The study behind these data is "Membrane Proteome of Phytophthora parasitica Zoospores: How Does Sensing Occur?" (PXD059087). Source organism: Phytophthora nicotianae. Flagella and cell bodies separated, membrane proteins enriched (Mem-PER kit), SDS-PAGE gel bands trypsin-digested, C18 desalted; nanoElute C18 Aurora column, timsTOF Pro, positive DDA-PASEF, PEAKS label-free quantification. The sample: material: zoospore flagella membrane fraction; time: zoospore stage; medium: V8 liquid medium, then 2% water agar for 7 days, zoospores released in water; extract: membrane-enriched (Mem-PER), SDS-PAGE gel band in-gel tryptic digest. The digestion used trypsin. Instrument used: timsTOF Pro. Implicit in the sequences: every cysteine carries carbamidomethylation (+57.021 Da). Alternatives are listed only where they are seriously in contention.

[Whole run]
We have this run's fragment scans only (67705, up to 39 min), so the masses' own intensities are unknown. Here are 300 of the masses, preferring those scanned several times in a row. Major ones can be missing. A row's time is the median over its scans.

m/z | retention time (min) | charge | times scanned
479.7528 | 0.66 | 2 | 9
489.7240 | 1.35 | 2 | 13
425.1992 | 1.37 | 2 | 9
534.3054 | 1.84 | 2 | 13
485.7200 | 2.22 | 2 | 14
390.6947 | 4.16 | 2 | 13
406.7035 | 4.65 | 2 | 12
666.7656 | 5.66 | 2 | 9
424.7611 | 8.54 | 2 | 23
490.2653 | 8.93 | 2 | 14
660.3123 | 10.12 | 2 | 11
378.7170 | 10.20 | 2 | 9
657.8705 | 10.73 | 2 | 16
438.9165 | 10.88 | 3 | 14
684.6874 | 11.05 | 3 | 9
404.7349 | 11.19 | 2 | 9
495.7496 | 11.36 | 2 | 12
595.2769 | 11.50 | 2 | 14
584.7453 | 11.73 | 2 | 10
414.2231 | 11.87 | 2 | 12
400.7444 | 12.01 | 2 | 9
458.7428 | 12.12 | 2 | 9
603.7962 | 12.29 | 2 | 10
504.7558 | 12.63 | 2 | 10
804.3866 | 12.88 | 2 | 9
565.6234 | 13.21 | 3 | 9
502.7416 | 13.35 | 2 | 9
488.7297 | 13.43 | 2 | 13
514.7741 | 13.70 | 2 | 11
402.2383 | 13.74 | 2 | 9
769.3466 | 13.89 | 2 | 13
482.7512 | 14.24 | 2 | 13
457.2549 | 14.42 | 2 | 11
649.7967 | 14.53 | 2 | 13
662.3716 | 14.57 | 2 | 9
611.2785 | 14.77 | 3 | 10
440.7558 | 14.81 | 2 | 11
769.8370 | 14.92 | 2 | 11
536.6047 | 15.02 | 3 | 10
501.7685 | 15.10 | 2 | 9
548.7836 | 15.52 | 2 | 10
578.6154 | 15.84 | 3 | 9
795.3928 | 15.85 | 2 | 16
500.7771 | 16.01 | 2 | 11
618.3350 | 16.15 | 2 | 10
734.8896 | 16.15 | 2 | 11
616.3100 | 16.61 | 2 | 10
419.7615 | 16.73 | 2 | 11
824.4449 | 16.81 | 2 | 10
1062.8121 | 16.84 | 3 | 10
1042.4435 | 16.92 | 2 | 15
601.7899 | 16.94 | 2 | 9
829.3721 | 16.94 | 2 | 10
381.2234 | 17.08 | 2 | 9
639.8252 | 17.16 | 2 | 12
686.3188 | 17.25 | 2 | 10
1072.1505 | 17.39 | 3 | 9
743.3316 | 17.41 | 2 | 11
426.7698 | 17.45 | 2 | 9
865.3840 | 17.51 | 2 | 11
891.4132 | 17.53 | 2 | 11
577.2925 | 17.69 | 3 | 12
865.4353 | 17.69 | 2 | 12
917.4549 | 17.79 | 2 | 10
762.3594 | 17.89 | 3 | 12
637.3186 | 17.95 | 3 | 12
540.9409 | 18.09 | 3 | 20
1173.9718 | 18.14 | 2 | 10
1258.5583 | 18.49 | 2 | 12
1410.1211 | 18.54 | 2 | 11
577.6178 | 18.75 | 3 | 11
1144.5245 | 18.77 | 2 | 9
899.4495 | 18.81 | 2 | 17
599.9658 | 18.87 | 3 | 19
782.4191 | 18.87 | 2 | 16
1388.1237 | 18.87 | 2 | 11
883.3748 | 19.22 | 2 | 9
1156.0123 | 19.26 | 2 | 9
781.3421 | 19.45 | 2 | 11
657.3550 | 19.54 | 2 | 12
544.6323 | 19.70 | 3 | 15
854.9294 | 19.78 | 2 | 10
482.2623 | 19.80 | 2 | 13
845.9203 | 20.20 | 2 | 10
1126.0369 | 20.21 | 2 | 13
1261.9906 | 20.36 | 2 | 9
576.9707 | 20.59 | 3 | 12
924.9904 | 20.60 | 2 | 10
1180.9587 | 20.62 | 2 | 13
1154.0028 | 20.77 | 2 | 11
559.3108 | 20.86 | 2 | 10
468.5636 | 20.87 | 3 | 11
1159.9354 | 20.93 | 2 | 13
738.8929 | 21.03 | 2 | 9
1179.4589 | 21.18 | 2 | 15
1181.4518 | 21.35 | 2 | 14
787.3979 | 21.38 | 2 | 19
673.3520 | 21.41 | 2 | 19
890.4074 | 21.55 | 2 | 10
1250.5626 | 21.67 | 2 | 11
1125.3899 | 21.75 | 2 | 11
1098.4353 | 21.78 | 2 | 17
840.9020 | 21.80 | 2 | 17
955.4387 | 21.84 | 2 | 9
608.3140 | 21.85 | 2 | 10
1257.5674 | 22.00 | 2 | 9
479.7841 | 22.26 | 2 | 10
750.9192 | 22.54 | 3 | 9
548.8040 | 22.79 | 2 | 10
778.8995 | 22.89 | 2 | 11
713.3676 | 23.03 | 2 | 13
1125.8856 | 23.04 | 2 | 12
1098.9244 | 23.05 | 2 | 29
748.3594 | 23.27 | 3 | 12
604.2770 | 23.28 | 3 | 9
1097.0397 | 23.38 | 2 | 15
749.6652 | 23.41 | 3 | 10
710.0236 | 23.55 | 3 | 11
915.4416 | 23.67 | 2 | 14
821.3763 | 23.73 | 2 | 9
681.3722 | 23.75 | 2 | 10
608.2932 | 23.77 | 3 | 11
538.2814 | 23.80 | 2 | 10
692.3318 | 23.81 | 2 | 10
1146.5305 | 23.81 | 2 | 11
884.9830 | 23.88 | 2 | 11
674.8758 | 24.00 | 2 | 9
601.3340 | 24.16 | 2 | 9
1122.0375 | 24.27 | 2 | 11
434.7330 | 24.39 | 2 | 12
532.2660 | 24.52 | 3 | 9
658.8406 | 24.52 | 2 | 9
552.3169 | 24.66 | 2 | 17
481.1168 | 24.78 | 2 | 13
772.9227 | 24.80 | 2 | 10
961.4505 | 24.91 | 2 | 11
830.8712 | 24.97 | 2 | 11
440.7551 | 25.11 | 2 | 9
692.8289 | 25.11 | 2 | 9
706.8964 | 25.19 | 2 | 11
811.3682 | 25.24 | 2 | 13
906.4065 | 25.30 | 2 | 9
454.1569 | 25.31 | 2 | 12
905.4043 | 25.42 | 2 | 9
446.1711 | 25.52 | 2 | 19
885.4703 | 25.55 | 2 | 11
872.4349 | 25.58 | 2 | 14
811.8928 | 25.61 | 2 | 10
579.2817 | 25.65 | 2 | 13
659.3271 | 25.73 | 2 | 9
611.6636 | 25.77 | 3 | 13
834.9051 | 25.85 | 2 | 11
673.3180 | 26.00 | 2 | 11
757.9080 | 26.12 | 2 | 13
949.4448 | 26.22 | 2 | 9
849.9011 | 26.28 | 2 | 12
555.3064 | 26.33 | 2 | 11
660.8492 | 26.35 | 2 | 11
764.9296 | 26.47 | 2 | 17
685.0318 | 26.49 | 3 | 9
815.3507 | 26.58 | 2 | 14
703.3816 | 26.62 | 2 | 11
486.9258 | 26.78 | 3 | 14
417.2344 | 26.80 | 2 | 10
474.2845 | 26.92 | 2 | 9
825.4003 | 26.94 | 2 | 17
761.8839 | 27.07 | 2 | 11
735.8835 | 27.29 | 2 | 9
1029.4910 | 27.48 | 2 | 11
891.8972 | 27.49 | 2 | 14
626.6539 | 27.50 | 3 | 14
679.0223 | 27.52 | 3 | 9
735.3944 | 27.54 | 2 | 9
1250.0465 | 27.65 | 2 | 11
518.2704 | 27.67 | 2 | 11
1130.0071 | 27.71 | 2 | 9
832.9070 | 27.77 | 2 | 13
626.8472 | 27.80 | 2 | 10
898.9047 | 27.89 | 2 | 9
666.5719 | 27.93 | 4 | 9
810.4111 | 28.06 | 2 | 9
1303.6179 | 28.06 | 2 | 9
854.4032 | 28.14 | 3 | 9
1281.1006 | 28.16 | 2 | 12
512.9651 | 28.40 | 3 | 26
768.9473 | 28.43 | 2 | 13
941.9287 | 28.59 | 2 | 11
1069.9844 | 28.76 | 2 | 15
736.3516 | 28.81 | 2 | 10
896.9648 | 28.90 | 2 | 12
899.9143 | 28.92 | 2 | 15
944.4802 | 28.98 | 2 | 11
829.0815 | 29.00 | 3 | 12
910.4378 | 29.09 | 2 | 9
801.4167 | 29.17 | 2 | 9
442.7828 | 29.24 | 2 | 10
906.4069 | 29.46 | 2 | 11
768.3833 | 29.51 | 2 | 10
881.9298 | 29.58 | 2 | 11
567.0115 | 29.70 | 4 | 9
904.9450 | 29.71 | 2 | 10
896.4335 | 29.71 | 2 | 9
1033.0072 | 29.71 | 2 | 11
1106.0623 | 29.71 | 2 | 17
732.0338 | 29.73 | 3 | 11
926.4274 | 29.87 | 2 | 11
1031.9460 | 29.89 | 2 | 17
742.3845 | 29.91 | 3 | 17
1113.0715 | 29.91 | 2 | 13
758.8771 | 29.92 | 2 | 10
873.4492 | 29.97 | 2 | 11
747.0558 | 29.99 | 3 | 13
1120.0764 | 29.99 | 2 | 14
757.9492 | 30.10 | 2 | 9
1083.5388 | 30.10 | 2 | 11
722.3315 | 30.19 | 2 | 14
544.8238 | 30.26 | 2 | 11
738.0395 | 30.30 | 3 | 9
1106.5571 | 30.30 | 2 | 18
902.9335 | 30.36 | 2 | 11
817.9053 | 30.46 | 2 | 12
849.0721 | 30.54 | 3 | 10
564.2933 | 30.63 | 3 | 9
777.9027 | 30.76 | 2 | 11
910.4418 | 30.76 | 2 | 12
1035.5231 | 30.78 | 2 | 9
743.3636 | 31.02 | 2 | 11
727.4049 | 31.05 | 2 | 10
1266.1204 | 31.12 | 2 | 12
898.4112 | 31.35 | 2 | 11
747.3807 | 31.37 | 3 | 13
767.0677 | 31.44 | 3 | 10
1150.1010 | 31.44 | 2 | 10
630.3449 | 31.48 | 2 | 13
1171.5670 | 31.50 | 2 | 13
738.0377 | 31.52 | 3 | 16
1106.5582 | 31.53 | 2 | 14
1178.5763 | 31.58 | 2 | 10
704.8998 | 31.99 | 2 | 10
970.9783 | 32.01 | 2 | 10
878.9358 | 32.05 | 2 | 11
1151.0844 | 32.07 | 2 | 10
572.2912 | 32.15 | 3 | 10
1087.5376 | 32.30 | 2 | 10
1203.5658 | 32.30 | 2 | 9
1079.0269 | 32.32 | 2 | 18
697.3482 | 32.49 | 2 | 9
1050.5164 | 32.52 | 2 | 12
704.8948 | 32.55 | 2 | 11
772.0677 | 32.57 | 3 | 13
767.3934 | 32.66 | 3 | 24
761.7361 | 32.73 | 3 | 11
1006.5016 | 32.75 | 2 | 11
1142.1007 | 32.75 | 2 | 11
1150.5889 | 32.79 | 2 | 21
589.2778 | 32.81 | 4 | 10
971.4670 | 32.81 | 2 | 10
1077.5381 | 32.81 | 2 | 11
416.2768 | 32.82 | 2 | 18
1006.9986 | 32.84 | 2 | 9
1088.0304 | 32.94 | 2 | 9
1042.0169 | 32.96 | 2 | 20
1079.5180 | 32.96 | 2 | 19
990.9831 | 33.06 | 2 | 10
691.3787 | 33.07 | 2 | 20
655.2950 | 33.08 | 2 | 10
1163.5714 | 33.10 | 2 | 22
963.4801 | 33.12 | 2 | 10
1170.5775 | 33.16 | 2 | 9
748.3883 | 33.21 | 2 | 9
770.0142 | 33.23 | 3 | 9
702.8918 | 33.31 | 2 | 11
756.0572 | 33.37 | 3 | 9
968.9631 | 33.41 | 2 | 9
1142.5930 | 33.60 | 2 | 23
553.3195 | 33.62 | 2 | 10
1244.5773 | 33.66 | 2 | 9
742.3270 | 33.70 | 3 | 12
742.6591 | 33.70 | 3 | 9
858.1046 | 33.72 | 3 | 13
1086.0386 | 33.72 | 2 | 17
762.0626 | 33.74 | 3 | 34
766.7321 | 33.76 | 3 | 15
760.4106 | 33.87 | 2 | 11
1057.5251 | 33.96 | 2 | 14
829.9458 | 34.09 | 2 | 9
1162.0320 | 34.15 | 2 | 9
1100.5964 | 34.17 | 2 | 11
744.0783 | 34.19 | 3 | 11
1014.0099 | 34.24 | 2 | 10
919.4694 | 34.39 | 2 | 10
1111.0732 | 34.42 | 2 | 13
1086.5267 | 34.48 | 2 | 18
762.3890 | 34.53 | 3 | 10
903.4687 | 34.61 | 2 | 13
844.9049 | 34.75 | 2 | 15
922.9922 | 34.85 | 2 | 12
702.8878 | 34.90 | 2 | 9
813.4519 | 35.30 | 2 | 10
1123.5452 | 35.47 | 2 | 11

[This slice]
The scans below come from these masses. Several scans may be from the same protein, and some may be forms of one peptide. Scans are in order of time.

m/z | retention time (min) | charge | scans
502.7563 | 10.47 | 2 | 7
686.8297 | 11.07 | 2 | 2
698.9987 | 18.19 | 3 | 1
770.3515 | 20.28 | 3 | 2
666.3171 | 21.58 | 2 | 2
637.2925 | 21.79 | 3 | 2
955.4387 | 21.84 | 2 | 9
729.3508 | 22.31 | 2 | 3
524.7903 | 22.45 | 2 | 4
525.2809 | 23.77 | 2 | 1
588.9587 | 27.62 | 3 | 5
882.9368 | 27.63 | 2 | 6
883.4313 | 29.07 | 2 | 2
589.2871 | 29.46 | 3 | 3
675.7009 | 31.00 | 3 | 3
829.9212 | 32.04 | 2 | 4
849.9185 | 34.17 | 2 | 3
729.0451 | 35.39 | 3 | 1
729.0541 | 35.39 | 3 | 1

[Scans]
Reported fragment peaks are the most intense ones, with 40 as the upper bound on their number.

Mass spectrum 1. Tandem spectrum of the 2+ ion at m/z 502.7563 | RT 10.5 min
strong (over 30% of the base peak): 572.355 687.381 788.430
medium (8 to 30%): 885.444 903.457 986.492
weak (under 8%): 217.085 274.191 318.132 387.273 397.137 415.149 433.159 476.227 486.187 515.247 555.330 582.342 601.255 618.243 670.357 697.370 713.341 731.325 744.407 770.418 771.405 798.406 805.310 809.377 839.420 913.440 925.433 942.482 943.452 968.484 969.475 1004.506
Peak annotations:
274.191	y2 +VR
387.273	y3 +L
572.355	y5 +AN
687.381	y6 +D
788.430	y7 +T
903.457	y8 +D
217.085	b2 +TD
318.132	b3 +T
433.159	b4 +D
618.243	b6 +AN
731.325	b7 +L
555.330	y5-NH3
670.357	y6-NH3
770.418	y7-H2O
771.405	y7-NH3
885.444	y8-H2O
415.149	b4-H2O
486.187	b5-H2O
1004.506	parent
Sequence: TDTDANLVR
Est. probability: 0.99
From: Glucosidase II subunit alpha (L914_03087, W2P0H8)

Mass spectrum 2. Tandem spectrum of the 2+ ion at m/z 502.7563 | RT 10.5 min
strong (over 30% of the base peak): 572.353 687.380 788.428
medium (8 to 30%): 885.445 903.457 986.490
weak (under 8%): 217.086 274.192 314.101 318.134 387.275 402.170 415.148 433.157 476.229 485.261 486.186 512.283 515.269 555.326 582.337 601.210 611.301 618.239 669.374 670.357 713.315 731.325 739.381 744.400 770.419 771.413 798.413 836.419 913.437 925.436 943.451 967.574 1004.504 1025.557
The same precursor as scan 1 and at about the same time. Shared peaks include scan 1's b6, b7, y2, y3, y5, y6, y7 and y8.
Peak annotations:
274.192	y2 +VR
387.275	y3 +L
572.353	y5 +AN
687.380	y6 +D
788.428	y7 +T
903.457	y8 +D
217.086	b2 +TD
318.134	b3 +T
433.157	b4 +D
618.239	b6 +AN
731.325	b7 +L
555.326	y5-NH3
669.374	y6-H2O
670.357	y6-NH3
770.419	y7-H2O
771.413	y7-NH3
885.445	y8-H2O
415.148	b4-H2O
486.186	b5-H2O
601.210	b6-NH3
713.315	b7-H2O
1004.504	parent
Sequence: TDTDANLVR
Est. probability: 0.99
From: Glucosidase II subunit alpha (L914_03087, W2P0H8)

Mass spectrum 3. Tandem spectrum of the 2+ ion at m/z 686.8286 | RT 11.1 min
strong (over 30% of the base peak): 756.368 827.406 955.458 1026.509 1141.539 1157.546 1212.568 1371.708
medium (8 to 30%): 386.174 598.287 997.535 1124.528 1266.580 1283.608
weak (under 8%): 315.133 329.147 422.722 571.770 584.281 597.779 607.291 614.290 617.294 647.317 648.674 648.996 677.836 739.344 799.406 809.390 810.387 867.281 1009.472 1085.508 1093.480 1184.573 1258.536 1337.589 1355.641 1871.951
Peak annotations:
617.294	y7
614.290	b5
756.368	b7 +AA
827.406	b8 +A
955.458	b9 +Q
1026.509	b10 +A
1141.539	b11 +D
1212.568	b12 +A
1283.608	b13 +A
329.147	y4-H2O
739.344	b7-NH3
809.390	b8-H2O
810.387	b8-NH3
1009.472	b10-NH3
597.779	b12-H2O++
1266.580	b13-NH3
799.406	a8
1184.573	a12
315.133	int. QAD
Sequence: QDRVDAAAQADAAA
Est. probability: 0.99
From: Glucosidase II subunit alpha (L914_03087, W2P0H8)

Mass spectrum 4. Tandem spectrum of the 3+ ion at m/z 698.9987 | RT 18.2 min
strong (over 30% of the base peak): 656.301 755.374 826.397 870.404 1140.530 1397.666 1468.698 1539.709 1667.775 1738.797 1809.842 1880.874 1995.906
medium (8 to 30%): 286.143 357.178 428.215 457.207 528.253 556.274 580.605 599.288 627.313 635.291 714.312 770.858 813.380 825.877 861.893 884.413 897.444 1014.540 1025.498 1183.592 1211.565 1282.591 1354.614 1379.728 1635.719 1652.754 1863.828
Peak annotations:
656.301	y6
755.374	y7 +V
826.397	y8 +A
897.444	y9 +A
1025.498	y10 +Q
1140.530	y11 +D
1211.565	y12 +A
1282.591	y13 +A
1539.709	y16 +ADA
1667.775	y17 +Q
1738.797	y18 +A
1809.842	y19 +A
1880.874	y20 +A
1995.906	y21 +D
286.143	b3 +VDA
357.178	b4 +A
428.215	b5 +A
556.274	b6 +Q
627.313	b7 +A
813.380	b9 +DA
884.413	b10 +A
825.877	y17-NH3++
1863.828	y20-NH3
Sequence: VDAAAQADAAADQAAVDAHEGK
Est. probability: 0.99
From: Glucosidase II subunit alpha (L914_03087, W2P0H8)

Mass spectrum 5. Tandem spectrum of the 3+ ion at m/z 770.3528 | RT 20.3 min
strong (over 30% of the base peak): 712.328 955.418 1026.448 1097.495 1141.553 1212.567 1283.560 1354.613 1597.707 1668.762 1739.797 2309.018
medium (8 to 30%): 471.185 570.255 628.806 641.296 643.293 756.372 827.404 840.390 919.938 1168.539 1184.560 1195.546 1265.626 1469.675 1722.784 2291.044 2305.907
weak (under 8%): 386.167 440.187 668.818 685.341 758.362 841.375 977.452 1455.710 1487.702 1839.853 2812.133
Relative to scan 3, the neutral mass is about 936.39 Da heavier. The peaks in common include scan 3's b7, b8 and b12.
Peak annotations:
471.185	y4
570.255	y5 +V
641.296	y6 +A
712.328	y7 +A
840.390	y8 +Q
955.418	y9 +D
1026.448	y10 +A
1097.495	y11 +A
1168.539	y12 +A
1283.560	y13 +D
756.372	b7
827.404	b8 +A
1212.567	b12
1469.675	b15 +AAD
1597.707	b16 +Q
1668.762	b17 +A
1739.797	b18 +A
919.938	b19++ +V
977.452	b20++ +D
1195.546	b12-NH3
668.818	b14-H2O++
1722.784	b18-NH3
386.167	int. AQAD
Sequence: QDRVDAAAQADAAADQAAVDAHE
Est. probability: 0.99
From: Glucosidase II subunit alpha (L914_03087, W2P0H8)

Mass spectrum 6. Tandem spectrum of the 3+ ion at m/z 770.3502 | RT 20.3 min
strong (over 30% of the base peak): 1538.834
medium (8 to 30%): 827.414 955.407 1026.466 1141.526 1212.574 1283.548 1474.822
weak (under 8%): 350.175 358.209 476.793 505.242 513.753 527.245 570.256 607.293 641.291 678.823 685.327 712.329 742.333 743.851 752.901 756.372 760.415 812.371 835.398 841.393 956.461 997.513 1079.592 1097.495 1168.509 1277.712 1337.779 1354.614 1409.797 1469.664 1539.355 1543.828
The same precursor as scan 5 and at about the same time. Shared peaks include scan 5's b15, y5, y6, y7, y9, y10, y11 and y13.
Peak annotations:
570.256	y5
641.291	y6 +A
712.329	y7 +A
955.407	y9 +DQ
1026.466	y10 +A
1097.495	y11 +A
1168.509	y12 +A
1283.548	y13 +D
685.327	b6
756.372	b7 +A
827.414	b8 +A
513.753	b10++ +QA
1141.526	b11 +D
1212.574	b12 +A
1354.614	b14 +AA
1469.664	b15 +D
505.242	b10-NH3++
Sequence: QDRVDAAAQADAAADQAAVDAHE
Est. probability: 0.99
From: Glucosidase II subunit alpha (L914_03087, W2P0H8)

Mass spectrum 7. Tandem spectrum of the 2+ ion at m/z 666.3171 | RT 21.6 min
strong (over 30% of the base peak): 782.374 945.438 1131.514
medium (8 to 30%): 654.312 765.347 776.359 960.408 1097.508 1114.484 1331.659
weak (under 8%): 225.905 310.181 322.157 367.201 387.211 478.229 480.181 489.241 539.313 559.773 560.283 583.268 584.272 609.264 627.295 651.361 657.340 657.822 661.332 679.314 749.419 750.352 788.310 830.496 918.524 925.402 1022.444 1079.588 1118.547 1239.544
Peak annotations:
310.181	y2 +YK
367.201	y3 +G
583.268	y5 +TD
654.312	y6 +A
782.374	y7 +Q
945.438	y8 +Y
1131.514	y9 +W
387.211	b3 +TVW
1022.444	b9
765.347	y7-NH3
1114.484	y9-NH3
Sequence: TVWYQATDGYK
Est. probability: 0.99
From: Glucosidase II subunit alpha (L914_03087, W2P0H8)

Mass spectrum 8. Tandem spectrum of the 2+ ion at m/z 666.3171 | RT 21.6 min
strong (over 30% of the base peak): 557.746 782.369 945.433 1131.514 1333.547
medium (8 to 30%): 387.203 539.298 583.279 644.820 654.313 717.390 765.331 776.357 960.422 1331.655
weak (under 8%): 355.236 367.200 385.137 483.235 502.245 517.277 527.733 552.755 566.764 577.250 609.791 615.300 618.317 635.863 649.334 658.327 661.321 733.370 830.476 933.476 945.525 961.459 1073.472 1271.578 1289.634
Same precursor as scan 7 and at about the same time. Shared peaks include scan 7's b3, y3, y5, y6, y7, y8 and y9.
Peak annotations:
367.200	y3 +GYK
583.279	y5 +TD
654.313	y6 +A
782.369	y7 +Q
945.433	y8 +Y
1131.514	y9 +W
387.203	b3 +TVW
557.746	y9-NH3++
Sequence: TVWYQATDGYK
Est. probability: 0.99
From: Glucosidase II subunit alpha (L914_03087, W2P0H8)

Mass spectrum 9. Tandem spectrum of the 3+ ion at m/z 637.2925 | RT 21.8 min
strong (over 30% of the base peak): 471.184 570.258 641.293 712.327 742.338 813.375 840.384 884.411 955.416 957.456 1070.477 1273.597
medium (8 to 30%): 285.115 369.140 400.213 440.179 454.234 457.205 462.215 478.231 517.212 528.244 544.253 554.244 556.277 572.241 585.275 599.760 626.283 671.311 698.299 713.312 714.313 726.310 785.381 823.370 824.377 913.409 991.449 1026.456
Compared with scan 4, the neutral mass is about 185.12 Da lighter. Shared peaks include scan 4's b6, b9 and b10. Shifted by that mass: that scan's y6 to 471.184 (y4 here), y7 to 570.258 (y5 here), y8 to 641.293 (y6 here), y9 to 712.327 (y7 here), y10 to 840.384 (y8 here).
Peak annotations:
285.115	y2 +HE
471.184	y4 +DA
570.258	y5 +V
641.293	y6 +A
712.327	y7 +A
840.384	y8 +Q
955.416	y9 +D
1026.456	y10 +A
556.277	b6
742.338	b8 +AD
813.375	b9 +A
884.411	b10 +A
1070.477	b12 +AD
823.370	y8-NH3
785.381	a9
Sequence: VDAAAQADAAADQAAVDAHE
Est. probability: 0.99
From: Glucosidase II subunit alpha (L914_03087, W2P0H8)

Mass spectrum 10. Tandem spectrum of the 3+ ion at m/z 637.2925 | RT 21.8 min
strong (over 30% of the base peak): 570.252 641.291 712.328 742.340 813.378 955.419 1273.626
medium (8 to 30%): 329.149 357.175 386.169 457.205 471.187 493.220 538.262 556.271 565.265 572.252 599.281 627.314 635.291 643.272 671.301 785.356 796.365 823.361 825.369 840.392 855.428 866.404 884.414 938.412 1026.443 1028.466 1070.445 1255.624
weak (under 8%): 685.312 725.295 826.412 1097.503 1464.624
The same precursor as scan 9 and at about the same time. Shared peaks include that scan's b10, y4, y5, y6, y7, y8, y9 and y10.
Peak annotations:
471.187	y4
570.252	y5 +V
641.291	y6 +A
712.328	y7 +A
840.392	y8 +Q
955.419	y9 +D
1026.443	y10 +A
1097.503	y11 +A
357.175	b4
556.271	b6 +AQ
627.314	b7 +A
742.340	b8 +D
813.378	b9 +A
884.414	b10 +A
823.361	y8-NH3
1464.624	y15-H2O
538.262	b6-H2O
866.404	b10-H2O
938.412	b11-NH3
329.149	int. DAAA
386.169	int. AQAD
Sequence: VDAAAQADAAADQAAVDAHE
Est. probability: 0.99
From: Glucosidase II subunit alpha (L914_03087, W2P0H8)

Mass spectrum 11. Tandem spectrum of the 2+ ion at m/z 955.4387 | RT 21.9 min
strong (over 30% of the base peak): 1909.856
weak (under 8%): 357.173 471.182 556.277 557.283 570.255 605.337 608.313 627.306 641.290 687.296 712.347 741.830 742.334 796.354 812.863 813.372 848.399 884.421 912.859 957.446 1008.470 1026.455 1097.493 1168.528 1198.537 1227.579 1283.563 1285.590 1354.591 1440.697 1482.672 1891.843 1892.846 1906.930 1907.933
The same neutral mass as scan 9, in a different charge state and at about the same time. The peaks in common include that scan's b6, b8, b9, b10, y4, y5, y6 and y10.
Peak annotations:
471.182	y4
570.255	y5 +V
641.290	y6 +A
1026.455	y10
1097.493	y11 +A
1168.528	y12 +A
1283.563	y13 +D
1354.591	y14 +A
1482.672	y15 +Q
741.830	y15++
812.863	y17++ +AA
848.399	y18++ +A
357.173	b4
556.277	b6 +AQ
627.306	b7 +A
742.334	b8 +D
813.372	b9 +A
884.421	b10 +A
1198.537	b13 +ADQ
796.354	b9-NH3
1909.856	parent
Sequence: VDAAAQADAAADQAAVDAHE
Est. probability: 0.99
From: Glucosidase II subunit alpha (L914_03087, W2P0H8)

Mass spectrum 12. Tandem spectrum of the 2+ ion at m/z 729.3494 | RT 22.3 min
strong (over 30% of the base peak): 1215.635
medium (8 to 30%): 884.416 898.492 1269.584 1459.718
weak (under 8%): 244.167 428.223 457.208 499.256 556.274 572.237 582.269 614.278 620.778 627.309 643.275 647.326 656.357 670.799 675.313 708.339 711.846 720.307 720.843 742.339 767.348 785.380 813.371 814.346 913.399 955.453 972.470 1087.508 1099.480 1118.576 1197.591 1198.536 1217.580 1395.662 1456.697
Against scan 9, this peptide measures about 452.17 Da lighter. Shared peaks include that scan's b6, b8, b9 and b10.
Peak annotations:
556.274	b6
627.309	b7 +A
742.339	b8 +D
813.371	b9 +A
884.416	b10 +A
955.453	b11 +A
1198.536	b13 +DQ
1269.584	b14 +A
814.346	y9-NH3
785.380	a9
720.843	parent-NH3++
Sequence: VDAAAQADAAADQAAV
Est. probability: 0.99
From: Glucosidase II subunit alpha (L914_03087, W2P0H8)

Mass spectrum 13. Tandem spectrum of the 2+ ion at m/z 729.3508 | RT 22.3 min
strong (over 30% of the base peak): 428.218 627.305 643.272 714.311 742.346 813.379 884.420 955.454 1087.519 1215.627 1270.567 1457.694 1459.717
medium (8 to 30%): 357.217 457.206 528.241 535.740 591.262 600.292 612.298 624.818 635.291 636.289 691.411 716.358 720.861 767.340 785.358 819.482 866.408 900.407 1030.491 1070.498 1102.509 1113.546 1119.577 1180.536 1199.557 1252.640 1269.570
Same precursor as scan 12 and at about the same time. The peaks in common include scan 12's b7, b8, b9, b10, b11 and b14.
Peak annotations:
716.358	y8
1030.491	y11 +QAD
428.218	b5
627.305	b7 +QA
742.346	b8 +D
813.379	b9 +A
884.420	b10 +A
955.454	b11 +A
1070.498	b12 +D
1269.570	b14 +QA
866.408	b10-H2O
1180.536	b13-H2O
1457.694	parent
Sequence: VDAAAQADAAADQAAV
Est. probability: 0.90
From: Glucosidase II subunit alpha (L914_03087, W2P0H8)

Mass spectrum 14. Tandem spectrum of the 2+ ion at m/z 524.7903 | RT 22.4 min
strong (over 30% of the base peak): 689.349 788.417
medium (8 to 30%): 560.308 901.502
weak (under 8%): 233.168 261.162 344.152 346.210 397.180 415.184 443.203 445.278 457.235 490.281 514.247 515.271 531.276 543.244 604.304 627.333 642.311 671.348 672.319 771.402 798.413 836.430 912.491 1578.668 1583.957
Peak annotations:
346.210	y3 +AQK
445.278	y4 +V
560.308	y5 +D
689.349	y6 +E
788.417	y7 +V
901.502	y8 +L
261.162	b2 +FL
604.304	b5 +VED
672.319	y6-NH3
233.168	a2
415.184	int. EDVA
Sequence: FLVEDVAQK
Est. probability: 0.99
From: Glucosidase II subunit alpha (L914_03087, W2P0H8)

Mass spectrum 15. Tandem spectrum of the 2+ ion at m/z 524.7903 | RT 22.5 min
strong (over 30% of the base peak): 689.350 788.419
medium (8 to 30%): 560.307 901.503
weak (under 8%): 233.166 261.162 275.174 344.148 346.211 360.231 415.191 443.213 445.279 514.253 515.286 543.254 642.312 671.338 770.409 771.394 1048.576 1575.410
Same precursor as scan 14 and at about the same time. Shared peaks include scan 14's b2, y3, y4, y5, y6, y7 and y8.
Peak annotations:
275.174	y2 +QK
346.211	y3 +A
445.279	y4 +V
560.307	y5 +D
689.350	y6 +E
788.419	y7 +V
901.503	y8 +L
261.162	b2 +FL
360.231	b3 +V
671.338	y6-H2O
770.409	y7-H2O
771.394	y7-NH3
233.166	a2
1048.576	parent
344.148	int. VED
443.213	int. VEDV
Sequence: FLVEDVAQK
Est. probability: 0.99
From: Glucosidase II subunit alpha (L914_03087, W2P0H8)

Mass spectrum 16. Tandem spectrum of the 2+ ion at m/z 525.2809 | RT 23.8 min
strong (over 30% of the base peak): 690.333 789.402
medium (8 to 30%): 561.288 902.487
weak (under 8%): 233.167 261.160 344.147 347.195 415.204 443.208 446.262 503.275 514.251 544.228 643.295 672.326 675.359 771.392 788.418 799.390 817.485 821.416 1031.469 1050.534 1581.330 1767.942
Against scan 14, this peptide measures about 0.98 Da heavier. Recurring here: scan 14's b2. Moved by the same mass: scan 14's y3 to 347.195, y4 to 446.262, y5 to 561.288, y6 to 690.333, y7 to 789.402.
Peak annotations:
347.195	y3 +AQ[+0.9840]K
446.262	y4 +V
561.288	y5 +D
690.333	y6 +E
789.402	y7 +V
902.487	y8 +L
261.160	b2 +FL
672.326	y6-H2O
771.392	y7-H2O
233.167	a2
344.147	int. VED
Sequence: FLVEDVAQ[+0.9840]K
Est. probability: 0.98
From: Glucosidase II subunit alpha (L914_03087, W2P0H8)

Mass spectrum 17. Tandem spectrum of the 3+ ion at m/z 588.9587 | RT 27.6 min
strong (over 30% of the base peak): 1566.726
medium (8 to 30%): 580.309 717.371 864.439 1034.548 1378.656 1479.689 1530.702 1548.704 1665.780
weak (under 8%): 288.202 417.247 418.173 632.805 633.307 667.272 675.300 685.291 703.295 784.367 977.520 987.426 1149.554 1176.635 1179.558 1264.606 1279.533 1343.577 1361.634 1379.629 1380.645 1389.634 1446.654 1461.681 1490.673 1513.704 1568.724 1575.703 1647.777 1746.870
Peak annotations:
288.202	y2 +IR
417.247	y3 +E
580.309	y4 +Y
717.371	y5 +H
864.439	y6 +F
977.520	y7 +L
1034.548	y8 +G
1149.554	y9 +D
1264.606	y10 +D
632.805	y10++
1378.656	y11 +N
1479.689	y12 +T
1566.726	y13 +S
1665.780	y14 +V
1361.634	y11-NH3
1461.681	y12-H2O
1548.704	y13-H2O
1647.777	y14-H2O
633.307	y10++ isotope
Sequence: VVSTNDDGLFHYEIR
Est. probability: 0.99
From: Glucosidase II subunit alpha (L914_03087, W2P0H8)

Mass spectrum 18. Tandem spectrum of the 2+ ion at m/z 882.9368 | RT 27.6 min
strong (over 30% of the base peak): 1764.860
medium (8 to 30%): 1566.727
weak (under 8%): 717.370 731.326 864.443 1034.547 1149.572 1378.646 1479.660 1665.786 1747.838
Same neutral mass as scan 17, in a different charge state and at about the same time. Shared peaks include that scan's y5, y6, y8, y9, y11, y13 and y14.
Peak annotations:
717.370	y5
864.443	y6 +F
1034.547	y8 +GL
1149.572	y9 +D
1378.646	y11 +ND
1566.727	y13 +ST
1665.786	y14 +V
731.326	b7
1764.860	parent
Sequence: VVSTNDDGLFHYEIR
Est. probability: 0.99
From: Glucosidase II subunit alpha (L914_03087, W2P0H8)

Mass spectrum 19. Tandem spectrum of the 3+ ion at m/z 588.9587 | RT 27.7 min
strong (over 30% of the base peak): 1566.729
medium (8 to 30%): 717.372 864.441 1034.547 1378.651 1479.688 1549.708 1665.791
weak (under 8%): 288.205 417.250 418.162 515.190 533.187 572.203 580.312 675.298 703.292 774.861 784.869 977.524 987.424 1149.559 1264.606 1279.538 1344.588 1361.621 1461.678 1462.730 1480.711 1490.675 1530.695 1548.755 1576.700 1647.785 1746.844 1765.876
The same precursor as scan 17 and at about the same time. Recurring here: scan 17's y6, y7, y8, y10, y11, y12, y13 and y14.
Peak annotations:
288.205	y2 +IR
417.250	y3 +E
580.312	y4 +Y
717.372	y5 +H
864.441	y6 +F
977.524	y7 +L
1034.547	y8 +G
1264.606	y10 +DD
1378.651	y11 +N
1479.688	y12 +T
1566.729	y13 +S
1665.791	y14 +V
1361.621	y11-NH3
1461.678	y12-H2O
1549.708	y13-NH3
774.861	y13-H2O++
1647.785	y14-H2O
418.162	int. STND
Sequence: VVSTNDDGLFHYEIR
Est. probability: 0.99
From: Glucosidase II subunit alpha (L914_03087, W2P0H8)

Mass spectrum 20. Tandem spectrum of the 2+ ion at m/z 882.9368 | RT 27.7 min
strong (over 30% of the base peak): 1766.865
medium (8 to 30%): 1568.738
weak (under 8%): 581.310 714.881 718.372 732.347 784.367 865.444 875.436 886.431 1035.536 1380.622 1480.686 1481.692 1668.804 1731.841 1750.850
Peak annotations: no ion series assigned
Sequence: VVSTNDDGLFHYEIR
Est. probability: 0.60
From: Glucosidase II subunit alpha (L914_03087, W2P0H8), if the peptide is right

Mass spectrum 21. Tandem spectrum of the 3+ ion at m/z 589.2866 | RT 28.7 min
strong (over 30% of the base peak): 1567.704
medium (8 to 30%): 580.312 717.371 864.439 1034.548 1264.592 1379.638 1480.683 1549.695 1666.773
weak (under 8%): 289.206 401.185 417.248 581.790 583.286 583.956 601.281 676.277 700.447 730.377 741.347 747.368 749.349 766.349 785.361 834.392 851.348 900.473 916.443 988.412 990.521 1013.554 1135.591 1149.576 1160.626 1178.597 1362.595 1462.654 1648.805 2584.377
Against scan 18, the neutral mass is about 0.98 Da heavier. Recurring here: that scan's y5, y6, y8 and y9. Shifted by that mass: scan 18's y11 to 1379.638, y13 to 1567.704, y14 to 1666.773.
Peak annotations:
417.248	y3 +EIR
580.312	y4 +Y
717.371	y5 +H
864.439	y6 +F
1034.548	y8 +GL
1149.576	y9 +D
1264.592	y10 +D
1379.638	y11 +N[+0.9840]
1480.683	y12 +T
1567.704	y13 +S
1666.773	y14 +V
1362.595	y11-NH3
1462.654	y12-H2O
1549.695	y13-H2O
583.286	parent-H2O+++
Sequence: VVSTN[+0.9840]DDGLFHYEIR
Est. probability: 0.98
From: Glucosidase II subunit alpha (L914_03087, W2P0H8)

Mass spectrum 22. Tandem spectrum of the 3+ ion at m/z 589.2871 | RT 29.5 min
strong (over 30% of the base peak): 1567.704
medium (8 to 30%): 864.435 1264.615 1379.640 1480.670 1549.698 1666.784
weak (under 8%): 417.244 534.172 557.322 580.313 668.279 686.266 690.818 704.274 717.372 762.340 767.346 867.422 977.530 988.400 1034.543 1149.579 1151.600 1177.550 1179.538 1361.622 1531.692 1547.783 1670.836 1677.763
The same precursor as scan 21. Recurring here: scan 21's y6, y8, y9, y10, y11, y12, y13 and y14.
Peak annotations:
417.244	y3 +EIR
580.313	y4 +Y
717.372	y5 +H
864.435	y6 +F
977.530	y7 +L
1034.543	y8 +G
1149.579	y9 +D
1264.615	y10 +D
1379.640	y11 +N[+0.9840]
1480.670	y12 +T
1567.704	y13 +S
1666.784	y14 +V
1361.622	y11-H2O
1549.698	y13-H2O
Sequence: VVSTN[+0.9840]DDGLFHYEIR
Est. probability: 0.95
From: Glucosidase II subunit alpha (L914_03087, W2P0H8)

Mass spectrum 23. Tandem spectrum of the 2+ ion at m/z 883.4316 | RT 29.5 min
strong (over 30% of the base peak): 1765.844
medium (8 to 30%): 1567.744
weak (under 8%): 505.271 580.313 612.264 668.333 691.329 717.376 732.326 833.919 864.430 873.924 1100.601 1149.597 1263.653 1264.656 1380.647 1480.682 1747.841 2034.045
Peak annotations:
580.313	y4
717.376	y5 +H
864.430	y6 +F
1480.682	y12
732.326	y12-NH3++
1765.844	parent
Sequence: VVSTN[+0.9840]DDGLFHYEIR
Est. probability: 0.45
Runners-up: VVSTNDDGLFHYEIR picked at isotope +1 0.25
From: Glucosidase II subunit alpha (L914_03087, W2P0H8), if the peptide is right

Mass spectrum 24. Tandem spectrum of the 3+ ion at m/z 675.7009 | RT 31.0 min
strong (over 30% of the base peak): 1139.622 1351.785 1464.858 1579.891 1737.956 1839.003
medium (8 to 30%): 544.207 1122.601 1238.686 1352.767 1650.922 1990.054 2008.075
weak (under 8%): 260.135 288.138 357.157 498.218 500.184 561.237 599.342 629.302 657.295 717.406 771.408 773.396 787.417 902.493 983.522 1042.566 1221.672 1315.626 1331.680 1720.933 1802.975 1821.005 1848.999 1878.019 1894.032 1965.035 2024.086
Peak annotations:
1042.566	y9
1139.622	y10 +P
1238.686	y11 +V
1351.785	y12 +L
1464.858	y13 +I
1579.891	y14 +D
1650.922	y15 +A
1737.956	y16 +S
1839.003	y17 +T
288.138	b2 +WT
561.237	b5 +SAD
983.522	b9
1122.601	y10-NH3
1221.672	y11-NH3
1720.933	y16-NH3
1821.005	y17-H2O
357.157	b3-H2O
498.218	int. PAAEE
Sequence: WTSADILVPAAEETRPLR
Est. probability: 0.99
From: Glucosidase II subunit alpha (L914_03087, W2P0H8)

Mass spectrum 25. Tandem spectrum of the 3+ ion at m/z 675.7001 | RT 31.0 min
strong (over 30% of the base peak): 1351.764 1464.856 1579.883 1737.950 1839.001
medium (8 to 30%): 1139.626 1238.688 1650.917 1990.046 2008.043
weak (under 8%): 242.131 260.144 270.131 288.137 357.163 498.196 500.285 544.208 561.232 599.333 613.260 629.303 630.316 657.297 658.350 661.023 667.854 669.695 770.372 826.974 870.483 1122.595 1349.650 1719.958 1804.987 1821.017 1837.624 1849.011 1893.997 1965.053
The same precursor as scan 24 and at about the same time. The peaks in common include scan 24's y10, y11, y12, y13, y14, y15, y16 and y17.
Peak annotations:
1139.626	y10
1238.688	y11 +V
1351.764	y12 +L
1464.856	y13 +I
1579.883	y14 +D
1650.917	y15 +A
1737.950	y16 +S
1839.001	y17 +T
288.137	b2 +WT
561.232	b5 +SAD
1122.595	y10-NH3
669.695	parent-H2O+++
Sequence: WTSADILVPAAEETRPLR
Est. probability: 0.90
From: Glucosidase II subunit alpha (L914_03087, W2P0H8)

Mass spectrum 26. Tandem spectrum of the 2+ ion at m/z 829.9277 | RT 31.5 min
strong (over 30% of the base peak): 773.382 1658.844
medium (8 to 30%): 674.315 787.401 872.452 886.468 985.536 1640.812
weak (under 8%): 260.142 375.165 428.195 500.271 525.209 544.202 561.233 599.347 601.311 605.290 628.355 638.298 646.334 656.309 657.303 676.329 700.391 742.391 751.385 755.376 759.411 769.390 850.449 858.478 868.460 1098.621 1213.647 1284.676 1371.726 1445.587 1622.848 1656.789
Against scan 25, this peptide measures about 366.24 Da lighter. Shared peaks include scan 25's b5. Shifted by that mass: that scan's y10 to 773.382 (y7 here), y11 to 872.452 (y8 here), y12 to 985.536 (y9 here), y13 to 1098.621 (y10 here), y14 to 1213.647 (y11 here).
Peak annotations:
605.290	y5
676.329	y6 +A
773.382	y7 +P
872.452	y8 +V
985.536	y9 +L
1098.621	y10 +I
1213.647	y11 +D
1284.676	y12 +A
1371.726	y13 +S
375.165	b3 +WTS
561.233	b5 +AD
674.315	b6 +I
787.401	b7 +L
886.468	b8 +V
755.376	y7-H2O
428.195	b4-H2O
656.309	b6-H2O
769.390	b7-H2O
868.460	b8-H2O
260.142	a2
759.411	a7
858.478	a8
1658.844	parent
Sequence: WTSADILVPAAEETR
Est. probability: 0.99
From: Glucosidase II subunit alpha (L914_03087, W2P0H8)

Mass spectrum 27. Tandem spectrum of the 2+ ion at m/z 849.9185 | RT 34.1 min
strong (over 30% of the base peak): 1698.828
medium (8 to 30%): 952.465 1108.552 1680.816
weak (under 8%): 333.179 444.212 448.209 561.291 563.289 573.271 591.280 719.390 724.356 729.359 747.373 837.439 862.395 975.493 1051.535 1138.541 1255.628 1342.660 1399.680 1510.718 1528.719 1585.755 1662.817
Peak annotations:
333.179	y3 +GEK
448.209	y4 +D
561.291	y5 +L
724.356	y6 +Y
837.439	y7 +L
952.465	y8 +D
1051.535	y9 +V
1108.552	y10 +G
1255.628	y11 +F
1342.660	y12 +S
1399.680	y13 +G
1528.719	y14 +E
1585.755	y15 +G
444.212	b5
591.280	b6 +F
747.373	b8 +GV
862.395	b9 +D
975.493	b10 +L
1138.541	b11 +Y
1510.718	y14-H2O
573.271	b6-H2O
729.359	b8-H2O
563.289	a6
1698.828	parent
Sequence: LGEGSFGVDLYLDGEK
Est. probability: 0.99
From: Glucosidase II subunit alpha (L914_03087, W2P0H8)

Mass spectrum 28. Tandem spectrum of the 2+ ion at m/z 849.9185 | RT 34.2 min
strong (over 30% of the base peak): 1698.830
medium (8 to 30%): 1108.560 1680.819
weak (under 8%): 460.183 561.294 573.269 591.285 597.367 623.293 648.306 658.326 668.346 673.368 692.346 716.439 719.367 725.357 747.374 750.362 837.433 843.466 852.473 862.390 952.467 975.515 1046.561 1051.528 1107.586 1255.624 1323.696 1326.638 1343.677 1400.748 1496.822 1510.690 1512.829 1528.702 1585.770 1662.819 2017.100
The same precursor as scan 27 and at about the same time. The peaks in common include scan 27's y5, y7, y8, y9, y10, y11, y14 and y15.
Peak annotations:
561.294	y5
837.433	y7 +LY
952.467	y8 +D
1051.528	y9 +V
1108.560	y10 +G
1255.624	y11 +F
1528.702	y14 +EGS
1585.770	y15 +G
591.285	b6
648.306	b7 +G
747.374	b8 +V
862.390	b9 +D
1510.690	y14-H2O
573.269	b6-H2O
1698.830	parent
Sequence: LGEGSFGVDLYLDGEK
Est. probability: 0.90
From: Glucosidase II subunit alpha (L914_03087, W2P0H8)

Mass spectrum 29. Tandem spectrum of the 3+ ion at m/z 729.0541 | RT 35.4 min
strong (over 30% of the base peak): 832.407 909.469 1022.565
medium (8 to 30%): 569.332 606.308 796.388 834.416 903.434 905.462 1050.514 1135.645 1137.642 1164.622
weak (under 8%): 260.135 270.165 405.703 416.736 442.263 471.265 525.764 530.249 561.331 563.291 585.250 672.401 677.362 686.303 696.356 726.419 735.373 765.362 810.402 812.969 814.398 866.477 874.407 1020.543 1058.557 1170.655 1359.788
Peak annotations:
606.308	y6
832.407	y8 +PE
903.434	y9 +A
1050.514	y10 +F
525.764	y10++
696.356	b6
810.402	b7 +N
909.469	b8 +V
1022.565	b9 +L
1135.645	b10 +L
814.398	y8-H2O
585.250	int. PETEGA
Sequence: IPINEENVLLFAPETEGATK
Est. probability: 0.90
From: Glucosidase II subunit alpha (L914_03087, W2P0H8)

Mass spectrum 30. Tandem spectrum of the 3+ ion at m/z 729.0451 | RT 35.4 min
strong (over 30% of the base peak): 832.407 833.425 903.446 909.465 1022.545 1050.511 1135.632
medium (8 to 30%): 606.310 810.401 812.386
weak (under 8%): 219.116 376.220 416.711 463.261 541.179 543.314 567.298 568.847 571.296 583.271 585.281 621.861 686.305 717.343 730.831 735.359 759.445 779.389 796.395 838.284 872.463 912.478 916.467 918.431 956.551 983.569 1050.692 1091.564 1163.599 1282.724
Same precursor as scan 29 and at about the same time. The peaks in common include scan 29's b7, b8, b9, b10, y6, y8, y9 and y10.
Peak annotations:
376.220	y4
606.310	y6 +TE
735.359	y7 +E
832.407	y8 +P
416.711	y8++
903.446	y9 +A
1050.511	y10 +F
1163.599	y11 +L
810.401	b7
909.465	b8 +V
1022.545	b9 +L
1135.632	b10 +L
1282.724	b11 +F
717.343	y7-H2O
583.271	int. PINEE
Sequence: IPINEENVLLFAPETEGATK
Est. probability: 0.90
From: Glucosidase II subunit alpha (L914_03087, W2P0H8)

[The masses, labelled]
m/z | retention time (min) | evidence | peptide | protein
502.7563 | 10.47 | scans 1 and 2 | TDTDANLVR | Glucosidase II subunit alpha (W2P0H8)
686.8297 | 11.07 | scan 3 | QDRVDAAAQADAAA | Glucosidase II subunit alpha (W2P0H8)
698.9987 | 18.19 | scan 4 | VDAAAQADAAADQAAVDAHEGK | Glucosidase II subunit alpha (W2P0H8)
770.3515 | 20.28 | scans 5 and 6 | QDRVDAAAQADAAADQAAVDAHE | Glucosidase II subunit alpha (W2P0H8)
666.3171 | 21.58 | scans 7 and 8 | TVWYQATDGYK | Glucosidase II subunit alpha (W2P0H8)
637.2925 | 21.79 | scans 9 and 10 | VDAAAQADAAADQAAVDAHE | Glucosidase II subunit alpha (W2P0H8)
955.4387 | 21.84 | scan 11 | VDAAAQADAAADQAAVDAHE | Glucosidase II subunit alpha (W2P0H8)
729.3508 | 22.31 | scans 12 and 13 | VDAAAQADAAADQAAV | Glucosidase II subunit alpha (W2P0H8)
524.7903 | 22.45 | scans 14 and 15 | FLVEDVAQK | Glucosidase II subunit alpha (W2P0H8)
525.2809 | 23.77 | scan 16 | FLVEDVAQ[+0.9840]K | Glucosidase II subunit alpha (W2P0H8)
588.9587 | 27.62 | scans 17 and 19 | VVSTNDDGLFHYEIR | Glucosidase II subunit alpha (W2P0H8)
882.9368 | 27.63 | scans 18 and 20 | VVSTNDDGLFHYEIR | Glucosidase II subunit alpha (W2P0H8)
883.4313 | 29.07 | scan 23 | VVSTN[+0.9840]DDGLFHYEIR (only a guess) | Glucosidase II subunit alpha (W2P0H8), if the peptide is right
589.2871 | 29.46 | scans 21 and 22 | VVSTN[+0.9840]DDGLFHYEIR | Glucosidase II subunit alpha (W2P0H8)
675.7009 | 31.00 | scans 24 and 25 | WTSADILVPAAEETRPLR | Glucosidase II subunit alpha (W2P0H8)
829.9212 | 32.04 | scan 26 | WTSADILVPAAEETR | Glucosidase II subunit alpha (W2P0H8)
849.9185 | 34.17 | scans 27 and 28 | LGEGSFGVDLYLDGEK | Glucosidase II subunit alpha (W2P0H8)
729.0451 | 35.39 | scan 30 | IPINEENVLLFAPETEGATK | Glucosidase II subunit alpha (W2P0H8)
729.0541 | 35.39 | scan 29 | IPINEENVLLFAPETEGATK | Glucosidase II subunit alpha (W2P0H8)

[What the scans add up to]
- Scans 1, 2, 3, 4, 5, 6, 7, 8, 9, 10, 11, 12, 13, 14, 15, 16, 17, 18, 19, 21, 22, 24, 25, 26, 27, 28, 29 and 30: 13 peptides of Glucosidase II subunit alpha (L914_03087, W2P0H8). These scans cover residues 60-77, 118-135, 146-165, 172-227 and 841-851 of its 1022 residues. Scans 20 and 23 may belong here too.